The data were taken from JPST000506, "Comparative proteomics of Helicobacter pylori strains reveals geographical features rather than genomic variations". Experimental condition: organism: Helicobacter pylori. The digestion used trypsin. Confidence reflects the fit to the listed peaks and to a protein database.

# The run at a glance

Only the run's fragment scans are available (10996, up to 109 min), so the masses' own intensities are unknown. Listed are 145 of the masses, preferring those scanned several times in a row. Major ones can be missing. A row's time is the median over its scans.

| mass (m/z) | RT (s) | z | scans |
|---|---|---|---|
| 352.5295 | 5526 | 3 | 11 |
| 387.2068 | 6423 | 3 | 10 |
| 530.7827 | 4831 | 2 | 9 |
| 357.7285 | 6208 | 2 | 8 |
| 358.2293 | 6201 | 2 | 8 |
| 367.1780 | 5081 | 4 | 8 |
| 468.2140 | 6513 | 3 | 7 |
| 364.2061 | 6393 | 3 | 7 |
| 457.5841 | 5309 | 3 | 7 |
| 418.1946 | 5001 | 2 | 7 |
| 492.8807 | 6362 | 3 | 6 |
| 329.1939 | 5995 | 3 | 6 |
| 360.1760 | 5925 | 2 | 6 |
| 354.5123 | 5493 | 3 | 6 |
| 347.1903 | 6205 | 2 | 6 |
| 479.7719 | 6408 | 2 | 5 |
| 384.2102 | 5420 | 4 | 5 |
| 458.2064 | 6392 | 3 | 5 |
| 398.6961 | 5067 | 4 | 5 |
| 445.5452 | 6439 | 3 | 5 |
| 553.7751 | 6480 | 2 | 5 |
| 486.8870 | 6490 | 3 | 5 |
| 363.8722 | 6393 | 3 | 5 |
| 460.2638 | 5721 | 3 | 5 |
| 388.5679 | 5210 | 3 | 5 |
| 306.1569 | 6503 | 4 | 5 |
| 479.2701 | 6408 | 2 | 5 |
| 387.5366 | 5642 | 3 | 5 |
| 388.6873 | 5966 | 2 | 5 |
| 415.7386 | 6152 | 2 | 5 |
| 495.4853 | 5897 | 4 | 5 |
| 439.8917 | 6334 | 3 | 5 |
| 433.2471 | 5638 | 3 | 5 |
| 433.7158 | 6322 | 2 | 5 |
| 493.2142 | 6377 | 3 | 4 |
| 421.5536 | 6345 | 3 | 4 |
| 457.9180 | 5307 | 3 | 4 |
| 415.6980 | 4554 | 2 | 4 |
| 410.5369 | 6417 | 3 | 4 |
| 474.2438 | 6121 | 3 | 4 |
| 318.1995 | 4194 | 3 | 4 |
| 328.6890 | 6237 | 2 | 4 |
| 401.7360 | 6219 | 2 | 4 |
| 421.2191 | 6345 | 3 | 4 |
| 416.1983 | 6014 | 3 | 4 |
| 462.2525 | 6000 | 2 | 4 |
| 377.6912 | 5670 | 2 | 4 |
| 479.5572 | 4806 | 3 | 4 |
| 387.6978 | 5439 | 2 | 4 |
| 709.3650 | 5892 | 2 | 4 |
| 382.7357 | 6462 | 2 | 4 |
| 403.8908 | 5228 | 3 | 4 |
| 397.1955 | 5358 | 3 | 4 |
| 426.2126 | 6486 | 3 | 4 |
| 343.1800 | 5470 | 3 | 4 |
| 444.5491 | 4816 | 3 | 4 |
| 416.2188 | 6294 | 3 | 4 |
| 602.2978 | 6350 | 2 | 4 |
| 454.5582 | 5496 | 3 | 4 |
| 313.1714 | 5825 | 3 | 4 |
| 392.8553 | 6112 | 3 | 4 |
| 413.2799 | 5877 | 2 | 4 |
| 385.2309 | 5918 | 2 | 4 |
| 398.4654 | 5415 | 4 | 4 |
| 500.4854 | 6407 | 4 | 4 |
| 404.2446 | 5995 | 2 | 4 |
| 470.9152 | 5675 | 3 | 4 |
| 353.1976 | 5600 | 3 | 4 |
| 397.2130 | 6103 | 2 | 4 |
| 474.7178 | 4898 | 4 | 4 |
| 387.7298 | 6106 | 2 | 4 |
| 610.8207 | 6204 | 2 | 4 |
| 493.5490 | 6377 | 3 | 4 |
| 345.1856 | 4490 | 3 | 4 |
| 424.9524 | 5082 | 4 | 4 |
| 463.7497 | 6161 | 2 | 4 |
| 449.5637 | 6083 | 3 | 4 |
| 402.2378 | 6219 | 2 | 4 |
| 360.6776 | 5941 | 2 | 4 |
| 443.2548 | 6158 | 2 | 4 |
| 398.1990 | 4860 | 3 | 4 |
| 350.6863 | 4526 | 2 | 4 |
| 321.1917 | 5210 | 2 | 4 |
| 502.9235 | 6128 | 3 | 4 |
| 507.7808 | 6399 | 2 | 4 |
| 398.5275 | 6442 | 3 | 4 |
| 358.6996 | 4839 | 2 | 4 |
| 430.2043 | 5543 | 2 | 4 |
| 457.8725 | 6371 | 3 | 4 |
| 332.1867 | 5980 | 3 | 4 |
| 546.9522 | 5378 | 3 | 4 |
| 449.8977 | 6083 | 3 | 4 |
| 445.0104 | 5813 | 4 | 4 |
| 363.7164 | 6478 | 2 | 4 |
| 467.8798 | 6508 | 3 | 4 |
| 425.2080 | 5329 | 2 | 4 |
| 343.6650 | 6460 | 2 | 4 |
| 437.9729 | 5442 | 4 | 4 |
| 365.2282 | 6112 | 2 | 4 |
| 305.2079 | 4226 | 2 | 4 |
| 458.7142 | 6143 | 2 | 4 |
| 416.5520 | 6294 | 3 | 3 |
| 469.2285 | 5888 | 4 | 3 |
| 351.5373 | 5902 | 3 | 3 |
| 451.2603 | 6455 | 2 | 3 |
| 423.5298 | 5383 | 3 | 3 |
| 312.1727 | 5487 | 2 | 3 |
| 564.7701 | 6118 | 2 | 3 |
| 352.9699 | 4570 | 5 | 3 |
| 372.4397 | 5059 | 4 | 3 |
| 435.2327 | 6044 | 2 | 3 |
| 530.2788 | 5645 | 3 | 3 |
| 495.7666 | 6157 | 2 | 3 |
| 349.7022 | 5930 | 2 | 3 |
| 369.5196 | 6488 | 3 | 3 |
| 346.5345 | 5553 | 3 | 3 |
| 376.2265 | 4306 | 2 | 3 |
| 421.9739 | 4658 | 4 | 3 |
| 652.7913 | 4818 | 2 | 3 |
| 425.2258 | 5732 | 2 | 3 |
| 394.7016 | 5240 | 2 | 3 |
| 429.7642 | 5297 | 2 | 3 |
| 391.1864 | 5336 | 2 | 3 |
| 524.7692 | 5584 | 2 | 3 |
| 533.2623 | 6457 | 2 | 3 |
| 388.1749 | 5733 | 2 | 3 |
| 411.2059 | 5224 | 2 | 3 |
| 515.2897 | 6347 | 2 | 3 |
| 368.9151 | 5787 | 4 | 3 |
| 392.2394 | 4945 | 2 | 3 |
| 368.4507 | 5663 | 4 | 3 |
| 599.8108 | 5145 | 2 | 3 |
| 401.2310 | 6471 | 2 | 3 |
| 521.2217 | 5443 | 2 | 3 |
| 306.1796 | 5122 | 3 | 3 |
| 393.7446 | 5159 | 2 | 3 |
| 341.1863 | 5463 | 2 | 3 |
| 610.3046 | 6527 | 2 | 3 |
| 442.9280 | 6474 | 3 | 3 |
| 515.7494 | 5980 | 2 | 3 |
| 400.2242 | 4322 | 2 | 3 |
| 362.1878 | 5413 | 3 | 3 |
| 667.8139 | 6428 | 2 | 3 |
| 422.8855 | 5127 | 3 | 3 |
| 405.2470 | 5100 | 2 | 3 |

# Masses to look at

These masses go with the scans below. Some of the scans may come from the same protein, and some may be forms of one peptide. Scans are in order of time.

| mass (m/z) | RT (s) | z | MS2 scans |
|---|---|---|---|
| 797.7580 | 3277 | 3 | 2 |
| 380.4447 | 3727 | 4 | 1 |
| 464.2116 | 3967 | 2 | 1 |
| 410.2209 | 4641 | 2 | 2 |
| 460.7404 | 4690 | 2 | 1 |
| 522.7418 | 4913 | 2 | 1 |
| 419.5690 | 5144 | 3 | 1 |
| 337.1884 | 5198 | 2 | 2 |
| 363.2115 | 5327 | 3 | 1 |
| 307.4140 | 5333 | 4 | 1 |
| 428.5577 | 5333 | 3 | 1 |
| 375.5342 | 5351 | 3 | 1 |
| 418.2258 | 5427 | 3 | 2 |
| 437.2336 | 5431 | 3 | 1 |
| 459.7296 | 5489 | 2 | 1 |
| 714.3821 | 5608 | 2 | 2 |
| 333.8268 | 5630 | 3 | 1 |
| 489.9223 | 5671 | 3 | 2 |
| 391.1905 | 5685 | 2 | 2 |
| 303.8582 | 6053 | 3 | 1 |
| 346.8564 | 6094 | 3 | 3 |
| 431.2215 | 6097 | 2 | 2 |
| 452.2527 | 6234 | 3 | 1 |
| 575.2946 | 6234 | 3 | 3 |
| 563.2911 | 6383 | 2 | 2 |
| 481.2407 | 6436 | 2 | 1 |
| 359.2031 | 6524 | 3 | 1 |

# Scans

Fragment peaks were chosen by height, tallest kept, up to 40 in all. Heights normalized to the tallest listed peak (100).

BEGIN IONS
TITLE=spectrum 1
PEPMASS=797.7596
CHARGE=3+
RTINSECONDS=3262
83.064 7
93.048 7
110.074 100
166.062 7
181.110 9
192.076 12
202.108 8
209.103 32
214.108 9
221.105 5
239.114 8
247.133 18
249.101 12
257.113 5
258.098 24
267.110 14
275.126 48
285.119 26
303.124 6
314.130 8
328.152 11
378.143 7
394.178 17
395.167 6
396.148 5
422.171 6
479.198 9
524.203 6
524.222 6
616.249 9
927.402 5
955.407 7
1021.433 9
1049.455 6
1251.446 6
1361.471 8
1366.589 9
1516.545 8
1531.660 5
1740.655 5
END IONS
What each peak is: nothing assigned
Hits: unknown

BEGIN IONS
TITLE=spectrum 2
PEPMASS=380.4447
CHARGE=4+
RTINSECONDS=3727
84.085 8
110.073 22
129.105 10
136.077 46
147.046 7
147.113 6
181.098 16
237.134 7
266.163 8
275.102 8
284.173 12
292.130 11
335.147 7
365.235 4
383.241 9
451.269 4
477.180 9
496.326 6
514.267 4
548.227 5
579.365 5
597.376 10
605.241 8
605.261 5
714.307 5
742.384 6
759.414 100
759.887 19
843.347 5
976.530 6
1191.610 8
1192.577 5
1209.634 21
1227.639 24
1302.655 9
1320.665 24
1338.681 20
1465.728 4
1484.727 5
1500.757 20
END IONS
What each peak is:
  110.073 imm H
  136.077 imm Y
  147.113 y(1)
  266.163 y(2)-H2O
  275.102 b(2)-NH3
  284.173 y(2)
  292.130 b(2)
  383.241 y(3)
  451.269 internal HTIV
  496.326 y(4)
  579.365 y(5)-H2O
  597.376 y(5)
  759.887 precursor++
  976.530 y(9)
  1209.634 y(12)-H2O
  1227.639 y(12)
  1338.681 y(13)-NH3
Hits:
- YQGGHNAGHTIVHK (99%)
Protein: Adenylosuccinate synthetase (purA, P56137)

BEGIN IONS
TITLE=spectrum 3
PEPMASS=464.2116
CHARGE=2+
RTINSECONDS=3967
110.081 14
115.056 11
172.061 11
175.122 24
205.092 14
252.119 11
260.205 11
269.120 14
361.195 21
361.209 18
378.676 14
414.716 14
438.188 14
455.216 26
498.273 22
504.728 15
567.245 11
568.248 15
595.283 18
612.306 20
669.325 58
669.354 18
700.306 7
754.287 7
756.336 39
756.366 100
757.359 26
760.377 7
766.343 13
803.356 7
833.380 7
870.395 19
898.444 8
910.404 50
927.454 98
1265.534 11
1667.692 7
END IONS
What each peak is:
  175.122 y(1)
  361.195 y(2)
  378.676 y(6)++
  438.188 internal NHW
  455.216 precursor-H2O++
  595.283 y(4)-NH3
  612.306 y(4)
  669.325 y(5)
  756.366 y(6)
  870.395 y(7)
Hits:
- GNSGNHWR (95%)
Protein: a variant or close relative of Methyl-accepting chemotaxis protein TlpC (tlpC, A0AAE7PHC7)

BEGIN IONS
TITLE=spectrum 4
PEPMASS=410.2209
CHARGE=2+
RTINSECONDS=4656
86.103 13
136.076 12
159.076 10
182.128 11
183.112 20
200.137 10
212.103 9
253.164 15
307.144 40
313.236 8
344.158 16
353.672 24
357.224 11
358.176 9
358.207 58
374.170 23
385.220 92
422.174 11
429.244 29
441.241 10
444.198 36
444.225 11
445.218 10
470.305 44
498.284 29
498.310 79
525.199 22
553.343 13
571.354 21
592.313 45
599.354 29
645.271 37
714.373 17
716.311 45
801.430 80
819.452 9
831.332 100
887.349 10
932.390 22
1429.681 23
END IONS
What each peak is:
  136.076 imm Y
  200.137 a(2)
  358.207 y(3)
  374.170 b(3)-NH3
  429.244 y(4)
  444.225 b(4)-H2O
  592.313 y(5)
Hits:
- QVYAPNK (90%)
Protein: Hop family outer membrane protein HopE (hopE, A0A0L0Q522)

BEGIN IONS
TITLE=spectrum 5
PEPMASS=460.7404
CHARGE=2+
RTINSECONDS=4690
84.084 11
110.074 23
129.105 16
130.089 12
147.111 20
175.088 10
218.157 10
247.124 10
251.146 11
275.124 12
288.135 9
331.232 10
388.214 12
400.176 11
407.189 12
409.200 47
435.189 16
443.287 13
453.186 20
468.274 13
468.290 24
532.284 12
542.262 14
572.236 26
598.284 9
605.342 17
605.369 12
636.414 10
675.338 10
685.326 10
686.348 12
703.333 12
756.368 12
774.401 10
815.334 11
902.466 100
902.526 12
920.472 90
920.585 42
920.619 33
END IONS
What each peak is:
  110.074 imm H
  130.089 y(1)-NH3
  147.111 y(1)
  288.135 a(2)
  331.232 y(3)
  453.186 b(3)
  468.290 y(4)
  572.236 b(4)-H2O
  605.342 y(5)
  685.326 b(5)-H2O
  703.333 b(5)
  756.368 b(6)-H2O
  774.401 y(6)-NH3
  920.472 precursor
Hits:
- EWHHLAK (98%)
Protein: ABC transporter ATP-binding protein (HK440_02120, A0AAE7ANM6)

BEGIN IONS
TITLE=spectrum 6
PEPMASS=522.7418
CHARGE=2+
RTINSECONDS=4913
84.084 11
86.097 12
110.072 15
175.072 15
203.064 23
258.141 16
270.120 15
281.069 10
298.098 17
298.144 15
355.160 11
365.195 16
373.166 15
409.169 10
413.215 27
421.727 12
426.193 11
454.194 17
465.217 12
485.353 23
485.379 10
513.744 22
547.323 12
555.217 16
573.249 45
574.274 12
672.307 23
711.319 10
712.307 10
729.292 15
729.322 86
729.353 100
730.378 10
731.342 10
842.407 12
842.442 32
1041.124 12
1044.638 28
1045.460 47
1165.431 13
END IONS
What each peak is:
  86.097 imm L/I
  110.072 imm H
  175.072 a(2)
  203.064 b(2)
  258.141 y(2)-H2O
  298.144 b(3)-H2O
  355.160 b(4)-H2O
  373.166 b(4)
  413.215 y(3)
  465.217 y(8)++
  513.744 precursor-H2O++
  573.249 y(4)
  672.307 y(5)
  711.319 y(6)-H2O
  712.307 y(6)-NH3
  729.322 y(6)
  842.407 y(7)
Hits:
- DSLGVC[Carbamidomethyl]HEK (99%)
Protein: Outer membrane protein (C2842_00145, A0AAC8MZ80)

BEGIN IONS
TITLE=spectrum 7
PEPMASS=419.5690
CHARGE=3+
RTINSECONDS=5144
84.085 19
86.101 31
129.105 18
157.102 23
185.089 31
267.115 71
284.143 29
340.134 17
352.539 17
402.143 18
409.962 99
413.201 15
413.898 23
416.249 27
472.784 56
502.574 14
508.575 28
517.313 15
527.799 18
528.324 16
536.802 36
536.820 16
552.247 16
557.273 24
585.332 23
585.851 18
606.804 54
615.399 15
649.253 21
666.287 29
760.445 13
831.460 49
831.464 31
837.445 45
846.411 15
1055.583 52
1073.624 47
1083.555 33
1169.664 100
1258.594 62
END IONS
What each peak is:
  185.089 b(2)
  413.898 precursor-NH3+++
  472.784 y(9)++
  527.799 y(10)-H2O++
  536.802 y(10)++
  585.332 y(11)++
  760.445 y(7)
  831.464 y(8)
  837.445 b(8)
  1055.583 y(10)-NH3
  1169.664 y(11)
Hits:
- SPQLASRPTATK (98%)
Protein: Adhesin (alpB, A0PAR7)

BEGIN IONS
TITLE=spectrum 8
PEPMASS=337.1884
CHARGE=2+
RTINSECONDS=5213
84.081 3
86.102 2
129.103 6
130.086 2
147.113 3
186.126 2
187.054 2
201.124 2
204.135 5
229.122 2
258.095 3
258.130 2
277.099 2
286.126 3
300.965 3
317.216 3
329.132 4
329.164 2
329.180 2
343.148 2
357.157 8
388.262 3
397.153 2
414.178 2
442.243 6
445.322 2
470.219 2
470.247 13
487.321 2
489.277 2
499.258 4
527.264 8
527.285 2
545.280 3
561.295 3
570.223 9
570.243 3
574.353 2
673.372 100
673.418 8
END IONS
What each peak is: nothing assigned
Hits: no peptide assigned

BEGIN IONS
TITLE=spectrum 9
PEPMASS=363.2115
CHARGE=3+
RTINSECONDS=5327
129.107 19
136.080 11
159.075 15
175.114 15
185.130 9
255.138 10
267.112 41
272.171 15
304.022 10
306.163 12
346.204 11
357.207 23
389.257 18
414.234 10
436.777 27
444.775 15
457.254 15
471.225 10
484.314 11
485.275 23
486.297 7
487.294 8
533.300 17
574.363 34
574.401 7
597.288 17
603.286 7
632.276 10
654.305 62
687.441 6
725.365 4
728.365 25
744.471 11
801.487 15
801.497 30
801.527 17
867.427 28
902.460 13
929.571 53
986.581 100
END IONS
What each peak is:
  159.075 b(2)
  357.207 precursor-H2O+++
  389.257 y(3)
  436.777 y(8)++
  457.254 b(10)++
  485.275 y(10)-NH3++
  574.363 y(4)
  687.441 y(5)
  744.471 y(6)
  801.497 y(7)
  929.571 y(9)
  986.581 y(10)
Hits:
- TGGAGGIK[Carbamidomethyl]TIR (90%)
Protein: HugZ family heme oxygenase (HG562_01845, A0AAE7TS34)

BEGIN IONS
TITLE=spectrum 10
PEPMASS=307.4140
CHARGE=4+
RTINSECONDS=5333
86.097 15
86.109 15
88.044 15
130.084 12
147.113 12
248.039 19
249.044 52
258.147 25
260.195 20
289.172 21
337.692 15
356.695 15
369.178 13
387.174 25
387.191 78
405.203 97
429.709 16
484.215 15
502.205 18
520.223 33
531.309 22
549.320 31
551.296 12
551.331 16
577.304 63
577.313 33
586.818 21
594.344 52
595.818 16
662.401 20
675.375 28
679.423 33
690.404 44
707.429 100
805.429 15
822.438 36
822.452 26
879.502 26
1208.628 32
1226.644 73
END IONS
What each peak is:
  86.097 imm L/I
  130.084 y(1)-NH3
  147.113 y(1)
  258.147 y(2)-H2O
  387.191 y(3)-H2O
  405.203 y(3)
  520.223 y(4)
  577.313 b(5)-NH3
  594.344 b(5)
  690.404 b(6)-NH3
  707.429 b(6)
  805.429 b(7)-NH3
  822.452 b(7)
  1226.644 precursor
Hits:
- KHTLNLDEEK (90%)
Protein: M3 family oligoendopeptidase (F7218_01730, A0A7K1NZH6)

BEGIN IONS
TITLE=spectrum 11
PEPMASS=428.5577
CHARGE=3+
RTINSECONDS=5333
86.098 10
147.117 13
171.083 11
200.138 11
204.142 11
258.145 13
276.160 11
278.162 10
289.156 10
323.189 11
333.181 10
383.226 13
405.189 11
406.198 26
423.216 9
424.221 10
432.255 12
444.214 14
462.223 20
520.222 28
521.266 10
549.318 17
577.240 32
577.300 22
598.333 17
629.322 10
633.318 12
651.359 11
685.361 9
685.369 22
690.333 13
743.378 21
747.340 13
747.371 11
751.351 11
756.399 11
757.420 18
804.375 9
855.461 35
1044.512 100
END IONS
What each peak is:
  86.098 imm L/I
  147.117 y(1)
  258.145 y(2)-H2O
  276.160 y(2)
  323.189 b(2)
  520.222 y(4)
  633.318 y(5)
  651.359 b(5)
  747.340 y(6)
Hits:
- [Carbamidomethyl]-KHTLNLDEEK (30%)
- KH[Carbamidomethyl]TLNLDEEK (25%)
- K[Carbamidomethyl]HTLNLDEEK (15%)
Protein: M3 family oligoendopeptidase (F7218_01730, A0A7K1NZH6), if the peptide is right

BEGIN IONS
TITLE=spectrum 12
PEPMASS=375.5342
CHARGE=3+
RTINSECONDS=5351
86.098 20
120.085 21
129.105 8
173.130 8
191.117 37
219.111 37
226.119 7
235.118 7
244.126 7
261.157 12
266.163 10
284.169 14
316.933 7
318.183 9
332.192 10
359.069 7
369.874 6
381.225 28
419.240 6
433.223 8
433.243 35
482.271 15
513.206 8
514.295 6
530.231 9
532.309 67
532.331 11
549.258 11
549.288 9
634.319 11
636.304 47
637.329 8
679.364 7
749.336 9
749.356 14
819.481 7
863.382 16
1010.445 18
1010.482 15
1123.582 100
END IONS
What each peak is:
  86.098 imm L/I
  191.117 y(3)++
  266.163 y(2)-H2O
  284.169 y(2)
  381.225 y(3)
  482.271 y(4)
  513.206 b(5)-NH3
  530.231 b(5)
Hits:
- C[Carbamidomethyl]KPGSITPHK (50%)
Protein: Elongation factor Tu (tuf, P56003), if the peptide is right

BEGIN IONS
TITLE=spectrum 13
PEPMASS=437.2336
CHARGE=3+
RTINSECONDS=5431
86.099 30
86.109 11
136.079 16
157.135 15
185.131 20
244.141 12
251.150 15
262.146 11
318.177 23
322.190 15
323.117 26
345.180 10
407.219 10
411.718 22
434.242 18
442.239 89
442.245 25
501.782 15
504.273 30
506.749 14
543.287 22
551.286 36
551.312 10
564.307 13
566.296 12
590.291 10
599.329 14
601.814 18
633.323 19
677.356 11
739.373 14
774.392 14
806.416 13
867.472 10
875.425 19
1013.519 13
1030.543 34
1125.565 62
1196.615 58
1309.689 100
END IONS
What each peak is: nothing assigned
Hits: not identified

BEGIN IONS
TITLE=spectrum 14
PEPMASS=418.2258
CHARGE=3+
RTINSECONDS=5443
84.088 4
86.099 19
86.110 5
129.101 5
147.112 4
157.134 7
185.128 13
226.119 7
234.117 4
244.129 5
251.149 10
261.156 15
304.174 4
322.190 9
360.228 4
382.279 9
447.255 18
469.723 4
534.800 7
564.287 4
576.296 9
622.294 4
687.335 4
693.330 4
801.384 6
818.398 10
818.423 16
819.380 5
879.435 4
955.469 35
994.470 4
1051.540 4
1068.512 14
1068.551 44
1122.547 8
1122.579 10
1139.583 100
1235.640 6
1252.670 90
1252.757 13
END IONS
What each peak is:
  86.099 imm L/I
  129.101 y(1)-H2O
  147.112 y(1)
  157.134 a(2)
  185.128 b(2)
  244.129 y(2)-NH3
  251.149 internal LH
  261.156 y(2)
  322.190 internal ALH
  360.228 y(3)
  447.255 y(4)
  469.723 y(8)-NH3++
  576.296 y(5)
  687.335 y(6)-NH3
  801.384 y(7)-NH3
  818.398 y(7)
  955.469 y(8)
  1068.551 y(9)
  1122.547 y(10)-NH3
  1139.583 y(10)
  1252.670 precursor
Hits:
- IALHNQESVNK (99%)
Protein: site-specific DNA-methyltransferase (adenine-specific) (BIZ48_03595, A0A1Q9J9G4)

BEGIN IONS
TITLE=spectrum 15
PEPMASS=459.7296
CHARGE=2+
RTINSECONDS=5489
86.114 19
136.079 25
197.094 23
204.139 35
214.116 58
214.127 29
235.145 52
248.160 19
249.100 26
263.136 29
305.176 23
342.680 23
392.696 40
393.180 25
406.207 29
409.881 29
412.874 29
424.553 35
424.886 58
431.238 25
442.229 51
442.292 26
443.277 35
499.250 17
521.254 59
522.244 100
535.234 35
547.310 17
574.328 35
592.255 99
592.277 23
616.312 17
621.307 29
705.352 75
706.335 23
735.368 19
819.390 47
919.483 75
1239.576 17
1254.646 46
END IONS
What each peak is:
  197.094 b(2)-NH3
  214.116 b(2)
  248.160 y(2)
  499.250 b(5)
  535.234 y(4)
  592.255 y(5)
  819.390 y(7)
Hits:
- VNLGDD[Carbamidomethyl]TK (40%)
- VNLGD[Carbamidomethyl]DTK (30%)
Protein: Polyisoprenoid-binding protein (BB451_01510, A0A0S1XMA8), if the peptide is right

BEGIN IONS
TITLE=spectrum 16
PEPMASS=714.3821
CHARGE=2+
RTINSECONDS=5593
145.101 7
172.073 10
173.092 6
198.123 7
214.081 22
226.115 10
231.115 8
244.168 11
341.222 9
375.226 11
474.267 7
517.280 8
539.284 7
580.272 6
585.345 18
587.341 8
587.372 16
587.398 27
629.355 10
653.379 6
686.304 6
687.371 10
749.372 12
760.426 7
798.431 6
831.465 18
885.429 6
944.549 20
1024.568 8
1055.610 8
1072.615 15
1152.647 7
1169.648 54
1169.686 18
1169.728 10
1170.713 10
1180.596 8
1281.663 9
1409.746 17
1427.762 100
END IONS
Relative to scan 7, this peptide measures about 171.06 Da heavier. Recurring here: that scan's y(8), y(11) and y(11)++.
What each peak is:
  172.073 b(1)
  580.272 b(5)-NH3
  585.345 y(11)++
  760.426 y(7)
  831.465 y(8)
  944.549 y(9)
  1072.615 y(10)
  1152.647 y(11)-NH3
  1169.648 y(11)
  1180.596 b(11)
  1281.663 b(12)
  1427.762 precursor
Hits:
- [Carbamidomethyl]-NSPQLASRPTATK (80%)
Protein: Adhesin (alpB, A0PAR7), if the peptide is right

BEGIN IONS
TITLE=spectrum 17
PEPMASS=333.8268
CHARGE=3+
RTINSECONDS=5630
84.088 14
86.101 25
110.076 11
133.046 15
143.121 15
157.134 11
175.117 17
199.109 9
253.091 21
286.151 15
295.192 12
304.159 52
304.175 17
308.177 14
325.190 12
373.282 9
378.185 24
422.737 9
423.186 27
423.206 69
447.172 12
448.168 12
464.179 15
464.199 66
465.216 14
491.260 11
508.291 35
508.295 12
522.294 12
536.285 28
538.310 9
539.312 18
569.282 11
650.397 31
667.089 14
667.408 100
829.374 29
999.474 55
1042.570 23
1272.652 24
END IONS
What each peak is:
  110.076 imm H
  133.046 imm C(cam)
  143.121 a(1)
  286.151 y(2)-H2O
  304.159 y(2)
  308.177 b(2)
  423.206 b(3)
  447.172 y(3)-NH3
  464.199 y(3)
  508.295 a(4)
  536.285 b(4)
  829.374 y(6)
Hits:
- [Carbamidomethyl]-IHDLC[Carbamidomethyl]ER (85%)
- IH[Carbamidomethyl]DLC[Carbamidomethyl]ER (5%)
Protein: Ni/Fe hydrogenase (BB451_04370, A0AB73QTL7)

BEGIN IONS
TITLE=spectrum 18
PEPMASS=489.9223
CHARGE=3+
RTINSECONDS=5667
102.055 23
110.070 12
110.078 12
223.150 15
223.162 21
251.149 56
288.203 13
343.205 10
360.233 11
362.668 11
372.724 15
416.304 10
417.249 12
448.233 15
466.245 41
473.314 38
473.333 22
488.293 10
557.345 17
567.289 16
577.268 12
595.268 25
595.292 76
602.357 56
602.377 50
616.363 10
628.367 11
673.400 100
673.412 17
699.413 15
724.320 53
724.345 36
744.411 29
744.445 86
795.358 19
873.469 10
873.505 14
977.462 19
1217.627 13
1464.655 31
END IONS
What each peak is:
  102.055 imm E
  110.070 imm H
  251.149 b(2)
  343.205 y(2)-NH3
  360.233 y(2)
  362.668 b(6)++
  372.724 y(6)++
  448.233 b(4)-H2O
  466.245 b(4)
  473.314 y(3)
  567.289 a(5)
  577.268 b(5)-H2O
  595.292 b(5)
  602.357 y(4)
  673.400 y(5)
  724.320 b(6)
  744.445 y(6)
  795.358 b(7)
  873.469 y(7)
  1217.627 y(10)
Hits:
- HLTNEEAAEIRK[Carbamidomethyl] (65%)
- HLTNEEAAE[Carbamidomethyl]IRK (5%)
Protein: a variant or close relative of Catalase (katA, P77872), if the peptide is right

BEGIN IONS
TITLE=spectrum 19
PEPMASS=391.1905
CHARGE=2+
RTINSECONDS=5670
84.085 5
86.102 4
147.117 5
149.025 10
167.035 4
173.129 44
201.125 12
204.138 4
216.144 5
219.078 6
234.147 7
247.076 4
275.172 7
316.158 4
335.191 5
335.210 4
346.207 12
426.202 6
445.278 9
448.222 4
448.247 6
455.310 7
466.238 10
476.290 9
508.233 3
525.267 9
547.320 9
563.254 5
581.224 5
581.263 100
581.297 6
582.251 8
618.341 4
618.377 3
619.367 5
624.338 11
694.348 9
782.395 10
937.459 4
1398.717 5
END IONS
What each peak is:
  147.117 y(1)
  173.129 a(2)
  201.125 b(2)
  234.147 y(2)
  247.076 internal DM
  316.158 b(3)
  335.191 y(3)
  448.222 y(4)-H2O
  466.238 y(4)
  563.254 y(5)-H2O
  581.263 y(5)
  694.348 y(6)
Hits:
- SLDMTSK (98%)
Protein: Hop family outer membrane protein HopE (hopE, A0A0L0Q522)

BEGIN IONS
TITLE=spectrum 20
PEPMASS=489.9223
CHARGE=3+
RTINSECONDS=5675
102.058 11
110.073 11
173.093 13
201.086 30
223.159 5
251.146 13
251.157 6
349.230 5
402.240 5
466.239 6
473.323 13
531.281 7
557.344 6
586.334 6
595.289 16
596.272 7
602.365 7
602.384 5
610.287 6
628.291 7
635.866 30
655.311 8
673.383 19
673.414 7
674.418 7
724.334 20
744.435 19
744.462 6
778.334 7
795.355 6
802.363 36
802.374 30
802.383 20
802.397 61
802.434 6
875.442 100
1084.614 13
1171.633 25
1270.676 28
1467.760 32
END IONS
What each peak is:
  110.073 imm H
  223.159 a(2)
  251.146 b(2)
  466.239 b(4)
  473.323 y(3)
  595.289 b(5)
  602.365 y(4)
  724.334 b(6)
  744.435 y(6)
  778.334 b(7)-NH3
  795.355 b(7)
  1467.760 precursor
Hits:
- HLTNEEAAEIRK[Carbamidomethyl] (55%)
- HLTNEEAAE[Carbamidomethyl]IRK (10%)
Protein: a variant or close relative of Catalase (katA, P77872), if the peptide is right

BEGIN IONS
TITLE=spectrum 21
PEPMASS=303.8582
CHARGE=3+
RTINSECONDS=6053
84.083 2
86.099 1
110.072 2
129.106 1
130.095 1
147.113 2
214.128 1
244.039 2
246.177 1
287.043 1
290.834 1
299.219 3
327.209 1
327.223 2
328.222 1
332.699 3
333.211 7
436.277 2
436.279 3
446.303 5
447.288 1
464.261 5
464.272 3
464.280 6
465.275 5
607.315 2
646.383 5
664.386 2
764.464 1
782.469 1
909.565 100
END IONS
What each peak is:
  86.099 imm L/I
  110.072 imm H
  147.113 y(1)
  214.128 b(1)
  246.177 y(2)
  299.219 a(2)
  327.209 b(2)
  332.699 b(5)++
  333.211 y(3)
  436.277 a(3)
  446.303 y(4)
  464.272 b(3)
  646.383 b(5)-H2O
  664.386 b(5)
  909.565 precursor
Hits:
- [Carbamidomethyl]-RLHLSVK (85%)
Protein: Nucleoside diphosphate kinase (ndk, P56075)

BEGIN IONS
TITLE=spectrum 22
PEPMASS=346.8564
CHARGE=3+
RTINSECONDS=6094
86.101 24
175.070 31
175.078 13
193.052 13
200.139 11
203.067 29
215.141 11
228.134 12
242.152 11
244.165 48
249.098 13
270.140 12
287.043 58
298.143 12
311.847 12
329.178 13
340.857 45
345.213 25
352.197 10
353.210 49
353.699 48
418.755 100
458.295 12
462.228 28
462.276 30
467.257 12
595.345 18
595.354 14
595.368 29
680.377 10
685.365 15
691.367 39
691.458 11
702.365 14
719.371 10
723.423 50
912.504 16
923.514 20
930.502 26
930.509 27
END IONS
What each peak is:
  175.070 a(2)
  203.067 b(2)
  244.165 y(2)
  298.143 b(3)-H2O
  340.857 precursor-H2O+++
  345.213 y(3)
  352.197 internal HIT
  353.210 y(6)-H2O++
  353.699 y(6)-NH3++
  418.755 y(7)++
  458.295 y(4)
  462.276 y(8)++
  595.354 y(5)
  723.423 y(6)
  923.514 y(8)
Hits:
- DSIQHITPK (95%)
Protein: Restriction endonuclease subunit S (EC574_02250, A0A438ZMH0)

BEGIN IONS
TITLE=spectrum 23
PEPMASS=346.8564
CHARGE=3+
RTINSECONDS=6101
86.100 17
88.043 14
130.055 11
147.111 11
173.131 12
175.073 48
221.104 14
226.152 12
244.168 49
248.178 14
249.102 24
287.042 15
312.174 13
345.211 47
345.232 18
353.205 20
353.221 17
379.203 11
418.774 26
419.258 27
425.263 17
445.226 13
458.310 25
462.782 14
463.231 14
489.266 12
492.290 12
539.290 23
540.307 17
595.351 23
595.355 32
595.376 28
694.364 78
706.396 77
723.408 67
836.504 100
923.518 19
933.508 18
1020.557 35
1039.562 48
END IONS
Same precursor as scan 22 and at about the same time. Shared peaks include that scan's y(2), y(3), y(5), y(6) and y(8).
What each peak is:
  147.111 y(1)
  175.073 a(2)
  226.152 y(2)-H2O
  244.168 y(2)
  345.211 y(3)
  353.205 y(6)-H2O++
  492.290 internal IQHI
  595.355 y(5)
  694.364 b(6)
  706.396 y(6)-NH3
  723.408 y(6)
  836.504 y(7)
  923.518 y(8)
Hits:
- DSIQHITPK (85%)
Protein: Restriction endonuclease subunit S (EC574_02250, A0A438ZMH0)

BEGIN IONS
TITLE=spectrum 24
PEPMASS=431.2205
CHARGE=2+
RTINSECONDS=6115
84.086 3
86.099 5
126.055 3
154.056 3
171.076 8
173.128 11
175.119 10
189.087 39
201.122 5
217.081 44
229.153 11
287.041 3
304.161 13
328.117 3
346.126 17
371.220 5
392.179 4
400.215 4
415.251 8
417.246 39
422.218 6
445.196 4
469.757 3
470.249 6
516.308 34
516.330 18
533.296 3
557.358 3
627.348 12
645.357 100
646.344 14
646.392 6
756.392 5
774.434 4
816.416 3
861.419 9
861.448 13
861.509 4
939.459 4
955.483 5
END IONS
What each peak is:
  175.119 y(1)
  189.087 a(2)
  217.081 b(2)
  304.161 y(2)
  328.117 b(3)-H2O
  346.126 b(3)
  400.215 y(3)-NH3
  417.246 y(3)
  422.218 precursor-H2O++
  445.196 b(4)
  516.308 y(4)
  627.348 y(5)-H2O
  645.357 y(5)
  756.392 y(6)-H2O
Hits:
- SEEVLER (85%)
Protein: UDP-N-acetylmuramoylalanine--D-glutamate ligase (murD, O25236)

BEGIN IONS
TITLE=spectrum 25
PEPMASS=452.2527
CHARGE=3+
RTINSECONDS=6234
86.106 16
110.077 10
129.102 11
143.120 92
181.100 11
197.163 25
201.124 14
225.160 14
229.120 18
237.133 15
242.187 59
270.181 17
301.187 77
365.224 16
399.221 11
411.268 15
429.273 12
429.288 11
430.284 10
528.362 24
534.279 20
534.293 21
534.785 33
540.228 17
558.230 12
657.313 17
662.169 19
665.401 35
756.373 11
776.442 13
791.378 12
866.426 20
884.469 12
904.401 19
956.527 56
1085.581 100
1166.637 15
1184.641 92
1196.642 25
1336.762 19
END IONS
What each peak is:
  129.102 y(1)-H2O
  143.120 a(1)
  201.124 internal VE-CO
  229.120 internal VE
  237.133 internal HV
  242.187 a(2)
  270.181 b(2)
  301.187 y(3)
  399.221 b(3)
  411.268 y(4)-H2O
  429.288 y(4)
  534.279 y(9)-H2O++
  534.785 y(9)-NH3++
  558.230 internal EYQH
  665.401 y(6)
  776.442 y(7)-NH3
  956.527 y(8)
  1085.581 y(9)
  1166.637 y(10)-H2O
  1184.641 y(10)
Hits:
- [Carbamidomethyl]-IVEYQHVKPGK (70%)
Protein: Elongation factor P (efp, P56004), if the peptide is right

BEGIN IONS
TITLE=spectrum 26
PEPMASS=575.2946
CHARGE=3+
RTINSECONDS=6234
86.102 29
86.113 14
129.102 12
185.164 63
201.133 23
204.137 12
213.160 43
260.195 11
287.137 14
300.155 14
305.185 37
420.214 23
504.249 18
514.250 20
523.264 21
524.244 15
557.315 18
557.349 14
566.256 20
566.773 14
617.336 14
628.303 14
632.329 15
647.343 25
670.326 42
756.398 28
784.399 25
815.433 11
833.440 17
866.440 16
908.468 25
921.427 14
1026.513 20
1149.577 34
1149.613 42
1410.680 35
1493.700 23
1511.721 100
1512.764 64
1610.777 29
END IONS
What each peak is:
  129.102 y(1)-H2O
  185.164 a(2)
  204.137 y(2)
  213.160 b(2)
  287.137 internal ATN
  305.185 y(3)
  420.214 y(4)
  647.343 y(6)
  670.326 y(12)++
  784.399 y(7)
  1026.513 y(9)
  1493.700 y(14)-H2O
  1511.721 y(14)
  1610.777 y(15)
Hits:
- IVATNAQNQHNLDTGK (45%)
- IVTANAQNQHNLDTGK (45%)

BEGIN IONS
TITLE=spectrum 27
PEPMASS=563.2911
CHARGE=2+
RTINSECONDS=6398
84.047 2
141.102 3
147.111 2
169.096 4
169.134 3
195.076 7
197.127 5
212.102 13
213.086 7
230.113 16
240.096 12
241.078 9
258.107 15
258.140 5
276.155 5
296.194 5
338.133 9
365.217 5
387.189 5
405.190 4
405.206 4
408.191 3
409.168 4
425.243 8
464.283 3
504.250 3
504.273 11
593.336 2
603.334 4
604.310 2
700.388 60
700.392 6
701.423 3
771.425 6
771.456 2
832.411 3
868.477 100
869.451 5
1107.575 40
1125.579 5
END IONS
What each peak is:
  141.102 internal PA-CO
  147.111 y(1)
  169.096 internal PA
  169.134 internal PV-CO
  197.127 internal PV
  230.113 a(2)
  240.096 b(2)-H2O
  258.107 b(2)
  276.155 y(2)
  296.194 internal PVV
  338.133 b(3)-NH3
  365.217 internal PAPV
  387.189 y(3)-H2O
  408.191 b(4)-H2O
  409.168 b(4)-NH3
  425.243 internal PVVE
  603.334 y(5)
  604.310 b(6)-H2O
  700.388 y(6)
  771.425 y(7)
  868.477 y(8)
  1125.579 precursor
Hits:
- QEPAPVVEEK (90%)
Protein: Outer membrane protein Omp18 (HK440_06255, A0A2T6R3Y4)

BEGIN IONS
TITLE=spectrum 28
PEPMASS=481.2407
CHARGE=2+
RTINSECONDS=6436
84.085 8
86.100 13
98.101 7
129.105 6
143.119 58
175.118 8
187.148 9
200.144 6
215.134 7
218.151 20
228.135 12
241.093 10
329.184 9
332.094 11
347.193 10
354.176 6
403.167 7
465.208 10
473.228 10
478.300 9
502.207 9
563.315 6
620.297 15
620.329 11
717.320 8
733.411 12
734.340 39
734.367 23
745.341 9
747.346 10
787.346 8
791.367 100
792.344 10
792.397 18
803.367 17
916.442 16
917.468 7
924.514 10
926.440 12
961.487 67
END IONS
What each peak is:
  143.119 a(1)
  218.151 y(2)
  228.135 b(2)
  329.184 y(3)-H2O
  347.193 y(3)
  502.207 b(4)
  620.297 y(5)
  717.320 y(6)-NH3
  734.340 y(6)
  791.367 y(7)
Hits:
- [Carbamidomethyl]-LGNC[Carbamidomethyl]LEAK (85%)
Protein: ATP-dependent nuclease subunit B (HK440_02265, A0AAE7DTI2)

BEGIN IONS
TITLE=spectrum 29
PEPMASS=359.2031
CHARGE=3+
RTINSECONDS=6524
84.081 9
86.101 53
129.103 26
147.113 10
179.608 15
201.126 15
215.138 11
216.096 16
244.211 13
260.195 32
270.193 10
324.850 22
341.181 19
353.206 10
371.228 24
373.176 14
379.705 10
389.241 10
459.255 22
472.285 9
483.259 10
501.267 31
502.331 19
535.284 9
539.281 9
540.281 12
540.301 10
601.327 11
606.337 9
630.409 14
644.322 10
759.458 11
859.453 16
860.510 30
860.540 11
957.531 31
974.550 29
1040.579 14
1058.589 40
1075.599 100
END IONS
What each peak is:
  84.081 imm K-NH3
  129.103 y(1)-H2O
  147.113 y(1)
  216.096 b(2)
  260.195 y(2)
  353.206 precursor-H2O+++
  371.228 y(3)-H2O
  389.241 y(3)
  502.331 y(4)
  630.409 y(5)
  759.458 y(6)
  860.510 y(7)
  957.531 y(8)-NH3
  974.550 y(8)
  1075.599 precursor
Hits:
- TNTEKLELK (99%)
Protein: Large ribosomal subunit protein bL33 (rpmG, P66217)

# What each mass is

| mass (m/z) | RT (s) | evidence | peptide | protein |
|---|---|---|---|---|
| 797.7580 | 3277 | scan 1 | unknown | - |
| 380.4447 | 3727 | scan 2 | YQGGHNAGHTIVHK | purA |
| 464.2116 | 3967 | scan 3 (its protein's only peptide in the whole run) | GNSGNHWR | a variant or close relative of tlpC (rests on one peptide) |
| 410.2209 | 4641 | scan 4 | QVYAPNK | hopE |
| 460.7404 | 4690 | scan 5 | EWHHLAK | ABC transporter ATP-binding protein (A0AAE7ANM6) |
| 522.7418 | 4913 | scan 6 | DSLGVC[Carbamidomethyl]HEK | Outer membrane protein (A0AAC8MZ80) |
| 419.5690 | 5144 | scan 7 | SPQLASRPTATK | alpB |
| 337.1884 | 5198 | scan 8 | unknown | - |
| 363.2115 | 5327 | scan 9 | TGGAGGIK[Carbamidomethyl]TIR | HugZ family heme oxygenase (A0AAE7TS34) |
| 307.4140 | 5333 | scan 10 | KHTLNLDEEK | M3 family oligoendopeptidase (A0A7K1NZH6) |
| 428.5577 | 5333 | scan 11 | [Carbamidomethyl]-KHTLNLDEEK (only a guess) | M3 family oligoendopeptidase (A0A7K1NZH6), if the peptide is right |
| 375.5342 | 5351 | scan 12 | C[Carbamidomethyl]KPGSITPHK (uncertain) | tuf, if the peptide is right |
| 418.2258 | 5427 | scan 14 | IALHNQESVNK | site-specific DNA-methyltransferase (adenine-specific) (A0A1Q9J9G4) |
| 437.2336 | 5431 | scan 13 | unknown | - |
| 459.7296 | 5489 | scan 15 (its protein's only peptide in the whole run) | VNLGDD[Carbamidomethyl]TK (only a guess) | Polyisoprenoid-binding protein (A0A0S1XMA8), if the peptide is right (rests on one peptide) |
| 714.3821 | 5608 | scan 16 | [Carbamidomethyl]-NSPQLASRPTATK (uncertain) | alpB, if the peptide is right |
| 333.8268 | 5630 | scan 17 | [Carbamidomethyl]-IHDLC[Carbamidomethyl]ER (site uncertain) | Ni/Fe hydrogenase (A0AB73QTL7) |
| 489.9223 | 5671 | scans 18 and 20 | HLTNEEAAEIRK[Carbamidomethyl] (uncertain) | a variant or close relative of katA, if the peptide is right |
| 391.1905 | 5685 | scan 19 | SLDMTSK | hopE |
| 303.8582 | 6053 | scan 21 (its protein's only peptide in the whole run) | [Carbamidomethyl]-RLHLSVK | ndk (rests on one peptide) |
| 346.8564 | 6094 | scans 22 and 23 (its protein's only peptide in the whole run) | DSIQHITPK | Restriction endonuclease subunit S (A0A438ZMH0) (rests on one peptide) |
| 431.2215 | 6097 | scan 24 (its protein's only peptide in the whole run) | SEEVLER | murD (rests on one peptide) |
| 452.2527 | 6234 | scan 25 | [Carbamidomethyl]-IVEYQHVKPGK (uncertain) | efp, if the peptide is right |
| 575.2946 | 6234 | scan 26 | IVATNAQNQHNLDTGK (only a guess) | - |
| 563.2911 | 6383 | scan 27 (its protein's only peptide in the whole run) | QEPAPVVEEK | Outer membrane protein Omp18 (A0A2T6R3Y4) (rests on one peptide) |
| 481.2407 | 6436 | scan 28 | [Carbamidomethyl]-LGNC[Carbamidomethyl]LEAK | ATP-dependent nuclease subunit B (A0AAE7DTI2) |
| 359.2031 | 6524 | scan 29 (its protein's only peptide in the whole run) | TNTEKLELK | rpmG (rests on one peptide) |

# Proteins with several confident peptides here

- Scans 4 and 19: 2 peptides of Hop family outer membrane protein HopE (hopE, A0A0L0Q522). These scans cover residues 102-108 and 128-134 of its 273 residues.